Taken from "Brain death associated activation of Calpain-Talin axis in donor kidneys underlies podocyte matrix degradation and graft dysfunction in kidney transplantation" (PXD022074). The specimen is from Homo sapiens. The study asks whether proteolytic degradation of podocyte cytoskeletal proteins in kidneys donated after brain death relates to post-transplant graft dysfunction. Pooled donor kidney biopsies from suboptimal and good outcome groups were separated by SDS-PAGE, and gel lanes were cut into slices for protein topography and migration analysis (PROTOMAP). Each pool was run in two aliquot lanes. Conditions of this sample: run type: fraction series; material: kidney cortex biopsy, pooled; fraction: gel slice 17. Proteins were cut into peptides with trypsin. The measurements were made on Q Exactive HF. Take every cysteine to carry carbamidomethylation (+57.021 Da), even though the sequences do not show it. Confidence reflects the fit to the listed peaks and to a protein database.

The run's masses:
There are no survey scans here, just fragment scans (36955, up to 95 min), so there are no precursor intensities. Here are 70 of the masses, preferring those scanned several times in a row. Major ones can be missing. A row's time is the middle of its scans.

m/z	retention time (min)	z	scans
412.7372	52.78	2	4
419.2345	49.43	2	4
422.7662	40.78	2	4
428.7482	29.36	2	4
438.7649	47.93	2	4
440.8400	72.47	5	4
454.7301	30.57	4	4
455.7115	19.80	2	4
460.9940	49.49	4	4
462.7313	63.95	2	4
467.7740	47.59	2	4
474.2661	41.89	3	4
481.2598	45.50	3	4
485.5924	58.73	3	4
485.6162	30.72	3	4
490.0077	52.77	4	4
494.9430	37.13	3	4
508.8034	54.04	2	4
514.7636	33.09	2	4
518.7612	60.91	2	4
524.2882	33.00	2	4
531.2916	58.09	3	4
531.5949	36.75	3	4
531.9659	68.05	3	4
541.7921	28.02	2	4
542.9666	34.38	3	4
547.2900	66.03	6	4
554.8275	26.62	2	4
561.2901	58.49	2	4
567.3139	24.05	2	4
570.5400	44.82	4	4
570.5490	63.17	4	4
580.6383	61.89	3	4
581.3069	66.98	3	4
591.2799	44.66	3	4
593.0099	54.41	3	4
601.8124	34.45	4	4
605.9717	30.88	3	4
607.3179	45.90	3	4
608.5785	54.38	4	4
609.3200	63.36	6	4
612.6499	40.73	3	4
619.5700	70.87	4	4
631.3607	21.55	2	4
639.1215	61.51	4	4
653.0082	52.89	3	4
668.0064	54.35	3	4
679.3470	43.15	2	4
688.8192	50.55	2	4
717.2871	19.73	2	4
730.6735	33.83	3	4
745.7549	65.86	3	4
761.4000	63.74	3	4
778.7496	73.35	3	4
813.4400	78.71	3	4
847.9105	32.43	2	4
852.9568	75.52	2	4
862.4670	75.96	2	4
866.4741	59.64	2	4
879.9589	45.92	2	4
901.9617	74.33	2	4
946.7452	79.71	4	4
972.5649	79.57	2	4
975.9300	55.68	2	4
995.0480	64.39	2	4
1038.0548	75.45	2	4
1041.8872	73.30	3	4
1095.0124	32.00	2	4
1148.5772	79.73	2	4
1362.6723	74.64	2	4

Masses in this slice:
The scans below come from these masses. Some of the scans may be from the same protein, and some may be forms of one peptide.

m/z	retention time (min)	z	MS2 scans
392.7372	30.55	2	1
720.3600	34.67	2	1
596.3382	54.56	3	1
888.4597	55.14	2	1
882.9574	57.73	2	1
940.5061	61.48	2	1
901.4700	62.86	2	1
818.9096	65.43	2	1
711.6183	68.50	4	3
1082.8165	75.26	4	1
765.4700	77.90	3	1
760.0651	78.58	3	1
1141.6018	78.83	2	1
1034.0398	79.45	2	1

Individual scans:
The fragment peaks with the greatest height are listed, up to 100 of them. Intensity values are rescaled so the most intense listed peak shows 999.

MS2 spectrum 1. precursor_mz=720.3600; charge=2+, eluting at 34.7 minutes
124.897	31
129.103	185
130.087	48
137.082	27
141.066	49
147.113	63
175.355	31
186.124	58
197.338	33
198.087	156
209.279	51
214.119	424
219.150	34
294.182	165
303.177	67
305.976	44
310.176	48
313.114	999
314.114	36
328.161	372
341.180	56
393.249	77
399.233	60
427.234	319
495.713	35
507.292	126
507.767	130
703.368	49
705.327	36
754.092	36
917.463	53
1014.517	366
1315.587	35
Ion assignments: {"y1+": 147.11, "y8+": 917.46, "y9+": 1014.52, "y9++": 507.77, "b2+": 141.07, "b3+": 198.09, "b4+": 313.11, "y1-H2O+": 129.10, "y1-NH3+": 130.09}
Peptide call: (+26)-GGGDLPNSQEALQK (tentative, 40%)
Source protein: Putative hydrolase DDAH2 (DDAH2, O95865), if the peptide is right

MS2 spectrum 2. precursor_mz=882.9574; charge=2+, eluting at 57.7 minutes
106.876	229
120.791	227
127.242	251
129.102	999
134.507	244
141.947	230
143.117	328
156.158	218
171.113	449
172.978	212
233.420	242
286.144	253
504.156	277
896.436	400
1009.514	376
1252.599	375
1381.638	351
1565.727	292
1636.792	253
Ion assignments: {"y7+": 896.44, "y8+": 1009.51, "y10+": 1252.60, "y11+": 1381.64, "y14+": 1636.79}
Peptide call: KAALEQDLAFWYGPR (fairly confident, 90%)
Source protein: Heme oxygenase 1 (HMOX1, P09601)

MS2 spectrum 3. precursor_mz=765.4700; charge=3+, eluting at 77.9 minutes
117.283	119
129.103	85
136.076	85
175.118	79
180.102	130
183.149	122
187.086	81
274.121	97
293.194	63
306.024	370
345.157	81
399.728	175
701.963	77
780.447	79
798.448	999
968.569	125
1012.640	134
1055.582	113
Ion assignments: {"y1+": 175.12, "y7+": 798.45, "y7++": 399.73, "y10+": 1055.58, "b10+": 1012.64, "y7-H2O+": 780.45}
Peptide call: IKTTVLTAALLLSGIPAEVINR isolated at M+1 (tentative, 60%)
Source protein: Guided entry of tail-anchored proteins factor CAMLG (CAMLG, P49069), if the peptide is right

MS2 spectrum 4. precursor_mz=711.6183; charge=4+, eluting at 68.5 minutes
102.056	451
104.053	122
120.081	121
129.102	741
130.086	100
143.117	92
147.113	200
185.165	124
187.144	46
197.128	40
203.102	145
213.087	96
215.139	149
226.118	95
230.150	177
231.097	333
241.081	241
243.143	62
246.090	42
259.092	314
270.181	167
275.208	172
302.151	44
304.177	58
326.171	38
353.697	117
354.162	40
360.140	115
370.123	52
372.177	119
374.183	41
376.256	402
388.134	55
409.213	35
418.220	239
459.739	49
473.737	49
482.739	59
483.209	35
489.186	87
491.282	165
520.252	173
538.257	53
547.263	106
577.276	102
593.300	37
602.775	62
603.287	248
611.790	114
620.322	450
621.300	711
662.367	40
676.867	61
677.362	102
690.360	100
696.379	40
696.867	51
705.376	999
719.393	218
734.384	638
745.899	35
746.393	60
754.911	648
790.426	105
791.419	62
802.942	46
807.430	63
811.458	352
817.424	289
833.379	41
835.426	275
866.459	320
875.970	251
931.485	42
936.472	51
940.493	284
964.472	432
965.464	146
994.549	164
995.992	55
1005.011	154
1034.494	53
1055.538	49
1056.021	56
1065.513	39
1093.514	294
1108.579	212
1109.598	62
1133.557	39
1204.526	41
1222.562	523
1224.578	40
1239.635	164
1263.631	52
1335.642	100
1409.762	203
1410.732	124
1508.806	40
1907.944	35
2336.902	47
Ion assignments: {"y1+": 147.11, "y3++": 203.10, "y8+": 965.46, "y9+": 1093.51, "y9++": 547.26, "y10+": 1222.56, "y10++": 611.79, "y16++": 931.49, "y17++": 995.99, "y19++": 1108.58, "b13++": 719.39, "b15++": 811.46, "b16++": 875.97, "y1-H2O+": 129.10, "y1-NH3+": 130.09, "y9-H2O++": 538.26, "y10-H2O+": 1204.53, "y10-H2O++": 602.78, "b15-NH3++": 802.94, "immonium E": 102.06, "immonium M": 104.05, "immonium F": 120.08}
Peptide call: AIMAQLPQEQKAKIAEQVAS(fo)FQEEK (doubtful, 35%)
Source protein: Catenin alpha-1 (CTNNA1, P35221), if the peptide is right

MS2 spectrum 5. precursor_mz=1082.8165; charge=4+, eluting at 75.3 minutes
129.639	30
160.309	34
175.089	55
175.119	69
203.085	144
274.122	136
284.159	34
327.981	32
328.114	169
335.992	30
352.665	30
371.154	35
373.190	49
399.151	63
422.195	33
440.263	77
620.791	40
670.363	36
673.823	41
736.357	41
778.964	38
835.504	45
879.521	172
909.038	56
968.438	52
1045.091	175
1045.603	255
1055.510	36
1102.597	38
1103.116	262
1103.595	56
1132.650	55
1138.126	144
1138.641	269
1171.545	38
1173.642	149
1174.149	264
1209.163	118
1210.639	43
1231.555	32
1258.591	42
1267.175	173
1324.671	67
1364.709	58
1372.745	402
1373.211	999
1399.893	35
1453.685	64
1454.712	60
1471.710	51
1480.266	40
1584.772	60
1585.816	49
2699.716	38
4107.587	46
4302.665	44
Ion assignments: {"y1+": 175.12, "y7+": 879.52, "y7++": 440.26, "y10+": 1132.65, "y18++": 1045.09, "y19++": 1102.60, "y20++": 1138.13, "y21++": 1173.64, "y22++": 1209.16, "y25++": 1372.75, "b2+": 203.09, "b3+": 274.12, "b4+": 373.19, "b14+": 1471.71, "b14++": 736.36, "b14-H2O+": 1453.69, "a2+": 175.09, "int(PDD)": 328.11, "int(PDDA)": 399.15, "y21++ M+1": 1174.15}
Peptide call: AMAVLTDHPYASLTLPDDAAADCLFLRPGLPGVPPFLLHR (fairly confident, 90%)
Source protein: Putative hydrolase DDAH2 (DDAH2, O95865)

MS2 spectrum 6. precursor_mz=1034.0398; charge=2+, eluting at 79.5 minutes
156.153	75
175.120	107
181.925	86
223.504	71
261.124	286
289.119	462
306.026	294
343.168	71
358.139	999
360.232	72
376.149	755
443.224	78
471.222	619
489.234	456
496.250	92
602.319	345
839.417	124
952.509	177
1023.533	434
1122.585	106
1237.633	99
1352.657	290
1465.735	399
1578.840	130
Ion assignments: {"y1+": 175.12, "y4+": 496.25, "y7+": 839.42, "y8+": 952.51, "y9+": 1023.53, "y11+": 1237.63, "y12+": 1352.66, "y13+": 1465.74, "y14+": 1578.84, "b2+": 289.12, "b3+": 376.15, "b4+": 489.23, "b5+": 602.32, "b3-H2O+": 358.14, "b4-H2O+": 471.22, "a2+": 261.12}
Peptide call: (+26)-DFSLILDDVAITELSFSR (fairly confident, 85%)
Source protein: Prohibitin-2 (PHB2, Q99623)

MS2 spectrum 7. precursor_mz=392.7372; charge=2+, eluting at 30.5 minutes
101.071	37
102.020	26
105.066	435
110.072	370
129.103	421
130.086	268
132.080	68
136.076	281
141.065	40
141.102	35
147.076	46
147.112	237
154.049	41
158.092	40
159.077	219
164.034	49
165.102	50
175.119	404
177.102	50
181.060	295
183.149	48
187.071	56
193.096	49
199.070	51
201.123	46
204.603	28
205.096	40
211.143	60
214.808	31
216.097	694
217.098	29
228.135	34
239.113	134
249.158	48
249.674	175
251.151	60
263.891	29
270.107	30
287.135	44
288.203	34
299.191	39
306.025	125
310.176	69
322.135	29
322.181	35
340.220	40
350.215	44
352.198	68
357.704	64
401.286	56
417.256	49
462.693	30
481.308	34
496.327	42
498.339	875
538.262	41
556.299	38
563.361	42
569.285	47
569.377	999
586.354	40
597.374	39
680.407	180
Ion assignments: {"y1+": 175.12, "y2+": 288.20, "y3+": 401.29, "y4+": 498.34, "y4++": 249.67, "y5+": 569.38, "b2+": 216.10, "b3+": 287.14, "y1-NH3+": 158.09, "y4-NH3+": 481.31, "y6-NH3+": 680.41, "b2-NH3+": 199.07, "b3-NH3+": 270.11, "int(PL-CO)": 183.15, "int(PL)": 211.14, "immonium Q": 101.07, "b2+ M+1": 217.10}
Peptide call: SQAPLLR (confident, 99%)
Source protein: Heme oxygenase 1 (HMOX1, P09601)

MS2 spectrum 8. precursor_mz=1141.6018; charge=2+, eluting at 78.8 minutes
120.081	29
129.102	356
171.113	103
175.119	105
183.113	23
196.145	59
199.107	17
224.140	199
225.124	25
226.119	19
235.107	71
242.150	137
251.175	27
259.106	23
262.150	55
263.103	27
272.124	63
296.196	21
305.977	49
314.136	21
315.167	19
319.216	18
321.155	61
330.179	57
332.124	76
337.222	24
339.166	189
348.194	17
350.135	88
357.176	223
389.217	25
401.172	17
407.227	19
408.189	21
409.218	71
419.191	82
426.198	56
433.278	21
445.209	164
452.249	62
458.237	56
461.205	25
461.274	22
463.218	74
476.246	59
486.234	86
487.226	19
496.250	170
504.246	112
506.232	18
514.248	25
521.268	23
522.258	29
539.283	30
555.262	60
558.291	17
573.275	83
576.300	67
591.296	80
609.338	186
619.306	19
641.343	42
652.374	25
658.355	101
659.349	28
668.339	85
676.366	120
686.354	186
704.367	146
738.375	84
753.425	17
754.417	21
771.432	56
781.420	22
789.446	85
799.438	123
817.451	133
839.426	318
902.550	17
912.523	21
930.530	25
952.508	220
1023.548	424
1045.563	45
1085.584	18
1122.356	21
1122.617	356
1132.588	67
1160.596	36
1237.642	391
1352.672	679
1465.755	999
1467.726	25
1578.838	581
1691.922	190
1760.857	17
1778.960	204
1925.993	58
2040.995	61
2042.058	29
Relative to scan 6, this peptide measures about 215.12 Da heavier. The peaks in common include that scan's y4+, y7+, y8+, y9+, y11+, y12+, y13+ and y14+. Shifted by that mass: scan 6's b2+ to 504.25 (b4+ here), b4+ to 704.37 (b6+ here), b5+ to 817.45 (b7+ here).
Ion assignments: {"y1+": 175.12, "y2+": 262.15, "y3+": 409.22, "y4+": 496.25, "y5+": 609.34, "y6+": 738.38, "y7+": 839.43, "y8+": 952.51, "y9+": 1023.55, "y10+": 1122.62, "y11+": 1237.64, "y12+": 1352.67, "y13+": 1465.76, "y14+": 1578.84, "y15+": 1691.92, "y16+": 1778.96, "y17+": 1925.99, "b2+": 242.15, "b3+": 357.18, "b4+": 504.25, "b6+": 704.37, "b7+": 817.45, "b8+": 930.53, "b9+": 1045.56, "b10+": 1160.60, "y14-NH3++": 781.42, "b2-H2O+": 224.14, "b2-NH3+": 225.12, "b3-H2O+": 339.17, "b4-H2O+": 486.23, "b4-NH3+": 487.23, "b5-H2O+": 573.28, "b6-H2O+": 686.35, "b7-H2O+": 799.44, "b8-H2O+": 912.52, "a6+": 676.37, "a7+": 789.45, "parent-H2O++": 1132.59, "int(VA)": 171.11, "int(FS)": 235.11, "int(DF)": 263.10, "int(FSL-H2O)": 330.18, "int(DFS-H2O)": 332.12, "int(FSL)": 348.19, "int(DFS)": 350.14, "int(FSLI)": 461.27, "int(DFSL)": 463.22, "immonium F": 120.08}
Peptide call: (ac)-AKDFSLILDDVAITELSFSR (tentative, 55%); alternatively AK(ac)DFSLILDDVAITELSFSR (doubtful, 30%)
The fragments leave the site open.
Source protein: Prohibitin-2 (PHB2, Q99623)

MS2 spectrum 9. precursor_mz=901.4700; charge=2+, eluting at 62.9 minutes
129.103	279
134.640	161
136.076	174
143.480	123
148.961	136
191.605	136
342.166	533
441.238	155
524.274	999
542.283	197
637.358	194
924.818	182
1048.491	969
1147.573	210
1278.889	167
Ion assignments: {"y9+": 1048.49, "y10+": 1147.57, "b3+": 342.17, "b4+": 441.24, "b5+": 542.28, "y1-H2O+": 129.10, "b5-H2O+": 524.27, "b6-H2O+": 637.36}
Peptide call: (+26)-LSDVTLVPVSCSELEK (tentative, 40%)
Source protein: Putative hydrolase DDAH2 (DDAH2, O95865), if the peptide is right

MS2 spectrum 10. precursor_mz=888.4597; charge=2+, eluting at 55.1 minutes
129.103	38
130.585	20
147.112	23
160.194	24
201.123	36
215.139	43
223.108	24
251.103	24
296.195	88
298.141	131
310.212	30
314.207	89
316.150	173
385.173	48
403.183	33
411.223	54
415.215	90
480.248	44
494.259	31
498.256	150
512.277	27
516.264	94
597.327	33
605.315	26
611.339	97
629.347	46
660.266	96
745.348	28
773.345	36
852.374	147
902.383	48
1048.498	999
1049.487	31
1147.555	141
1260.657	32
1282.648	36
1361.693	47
Ion assignments: {"y1+": 147.11, "y5+": 605.32, "y7+": 852.37, "y9+": 1048.50, "y10+": 1147.56, "y11+": 1260.66, "y12+": 1361.69, "b2+": 201.12, "b3+": 316.15, "b4+": 415.22, "b5+": 516.26, "b6+": 629.35, "y1-H2O+": 129.10, "b3-H2O+": 298.14, "b5-H2O+": 498.26, "b6-H2O+": 611.34, "int(TL)": 215.14, "int(VPV)": 296.20, "int(LVP)": 310.21, "int(VTL)": 314.21, "int(SDVT)": 403.18, "int(PVSCSE)": 660.27}
Peptide call: LSDVTLVPVSCSELEK (confident, 99%)
Source protein: Putative hydrolase DDAH2 (DDAH2, O95865)

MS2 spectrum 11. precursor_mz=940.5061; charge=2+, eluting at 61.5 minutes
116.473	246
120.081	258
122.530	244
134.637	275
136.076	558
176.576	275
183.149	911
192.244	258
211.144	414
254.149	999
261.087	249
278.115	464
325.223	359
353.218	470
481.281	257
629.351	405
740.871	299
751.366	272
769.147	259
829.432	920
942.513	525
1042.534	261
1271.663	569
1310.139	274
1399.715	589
Ion assignments: {"y5+": 629.35, "y7+": 829.43, "y8+": 942.51, "y11+": 1271.66, "y12+": 1399.72, "b3+": 254.15, "b4+": 353.22, "b5+": 481.28, "a4+": 325.22, "immonium F": 120.08}
Peptide call: (+26)-IGGVQQDTILAEGLHFR (tentative, 40%)
Source protein: Prohibitin-2 (PHB2, Q99623), if the peptide is right

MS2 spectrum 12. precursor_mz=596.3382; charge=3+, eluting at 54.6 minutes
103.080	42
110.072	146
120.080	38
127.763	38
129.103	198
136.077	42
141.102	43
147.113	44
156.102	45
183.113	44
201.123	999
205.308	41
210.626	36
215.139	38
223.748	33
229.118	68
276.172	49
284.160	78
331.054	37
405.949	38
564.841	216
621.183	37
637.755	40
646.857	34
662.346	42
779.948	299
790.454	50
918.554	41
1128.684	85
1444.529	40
Ion assignments: {"y1+": 147.11, "y5+": 662.35, "y6+": 790.45, "y7+": 918.55, "y9+": 1128.68, "y9++": 564.84, "y13++": 779.95, "b2+": 229.12, "y1-H2O+": 129.10, "a2+": 201.12, "int(TL)": 215.14}
Peptide call: DISTLEPLKKLECLK (fairly confident, 90%)
Source protein: Acidic leucine-rich nuclear phosphoprotein 32 family member B (ANP32B, Q92688)

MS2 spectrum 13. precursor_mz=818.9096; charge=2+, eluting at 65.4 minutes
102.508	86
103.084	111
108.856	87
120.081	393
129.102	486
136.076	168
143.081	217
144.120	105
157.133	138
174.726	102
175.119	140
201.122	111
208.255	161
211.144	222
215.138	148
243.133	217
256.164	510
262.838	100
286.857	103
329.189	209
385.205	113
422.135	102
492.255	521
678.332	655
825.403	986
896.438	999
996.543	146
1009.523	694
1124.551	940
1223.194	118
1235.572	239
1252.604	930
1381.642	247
Compared with scan 2, the neutral mass is about 128.10 Da lighter. The peaks in common include that scan's y7+, y8+, y10+ and y11+.
Ion assignments: {"y1+": 175.12, "y3+": 329.19, "y4+": 492.26, "y5+": 678.33, "y6+": 825.40, "y7+": 896.44, "y8+": 1009.52, "y9+": 1124.55, "y10+": 1252.60, "y11+": 1381.64, "b2+": 143.08, "b3+": 256.16, "b4+": 385.21, "y10-NH3+": 1235.57, "int(LE-CO)": 215.14, "int(LE)": 243.13, "immonium F": 120.08, "immonium Y": 136.08}
Peptide call: AALEQDLAFWYGPR (confident, 99%)
Source protein: Heme oxygenase 1 (HMOX1, P09601)

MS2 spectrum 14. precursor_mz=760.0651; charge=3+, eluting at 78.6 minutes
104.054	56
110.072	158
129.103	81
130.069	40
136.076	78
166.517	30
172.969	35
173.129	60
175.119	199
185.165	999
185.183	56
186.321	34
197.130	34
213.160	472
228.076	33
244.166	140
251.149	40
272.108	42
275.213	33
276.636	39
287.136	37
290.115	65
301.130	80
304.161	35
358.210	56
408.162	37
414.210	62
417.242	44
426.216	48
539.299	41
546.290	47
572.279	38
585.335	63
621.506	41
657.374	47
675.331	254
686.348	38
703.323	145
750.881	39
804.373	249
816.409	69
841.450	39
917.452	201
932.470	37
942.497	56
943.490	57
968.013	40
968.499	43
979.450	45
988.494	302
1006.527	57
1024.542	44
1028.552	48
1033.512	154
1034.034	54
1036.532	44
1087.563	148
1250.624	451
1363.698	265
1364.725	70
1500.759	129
Ion assignments: {"y1+": 175.12, "y2+": 304.16, "y3+": 417.24, "y4+": 546.29, "y5+": 675.33, "y6+": 804.37, "y7+": 917.45, "y8+": 988.49, "y9+": 1087.56, "y10+": 1250.62, "y11+": 1363.70, "y12+": 1500.76, "y12++": 750.88, "y15++": 932.47, "y16++": 968.01, "y17++": 1033.51, "b2+": 213.16, "b9+": 1028.55, "y2-NH3+": 287.14, "a2+": 185.17, "int(HI)": 251.15, "int(MAS-H2O)": 272.11, "int(MAS)": 290.12, "int(YH)": 301.13, "int(LYH)": 414.21, "immonium M": 104.05, "immonium H": 110.07, "immonium Y": 136.08}
Peptide call: LVMASLYHIYVALEEEIER (confident, 99%)
Source protein: Heme oxygenase 1 (HMOX1, P09601)

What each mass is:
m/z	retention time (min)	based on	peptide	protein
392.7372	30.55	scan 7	SQAPLLR	HMOX1
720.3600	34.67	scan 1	(+26)-GGGDLPNSQEALQK (only a guess)	DDAH2, if the peptide is right
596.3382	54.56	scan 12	DISTLEPLKKLECLK	ANP32B
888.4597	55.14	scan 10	LSDVTLVPVSCSELEK	DDAH2
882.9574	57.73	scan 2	KAALEQDLAFWYGPR	HMOX1
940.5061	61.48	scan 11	(+26)-IGGVQQDTILAEGLHFR (only a guess)	PHB2, if the peptide is right
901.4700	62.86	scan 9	(+26)-LSDVTLVPVSCSELEK (only a guess)	DDAH2, if the peptide is right
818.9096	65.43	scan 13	AALEQDLAFWYGPR	HMOX1
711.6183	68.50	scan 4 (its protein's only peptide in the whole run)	AIMAQLPQEQKAKIAEQVAS(fo)FQEEK (only a guess)	CTNNA1, if the peptide is right (rests on one peptide)
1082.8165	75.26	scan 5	AMAVLTDHPYASLTLPDDAAADCLFLRPGLPGVPPFLLHR	DDAH2
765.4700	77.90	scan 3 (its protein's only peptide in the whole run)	IKTTVLTAALLLSGIPAEVINR isolated at M+1 (uncertain)	CAMLG, if the peptide is right (rests on one peptide)
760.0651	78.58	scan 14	LVMASLYHIYVALEEEIER	HMOX1
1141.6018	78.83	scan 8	(ac)-AKDFSLILDDVAITELSFSR (site uncertain)	PHB2
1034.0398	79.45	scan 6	(+26)-DFSLILDDVAITELSFSR	PHB2

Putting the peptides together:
- Scans 2, 7, 13 and 14: 4 peptides of Heme oxygenase 1 (HMOX1, P09601). These scans cover residues 49-67, 86-100 and 263-269 of its 288 residues.
- Scans 5 and 10: 2 peptides of Putative hydrolase DDAH2 (DDAH2, O95865). These scans cover residues 198-237 and 252-267 of its 285 residues. Scans 1 and 9 may belong here too.
- Scans 6 and 8: 2 peptides of Prohibitin-2 (PHB2, Q99623). These scans cover residues 172-191 of its 299 residues. Scan 11 may belong here too.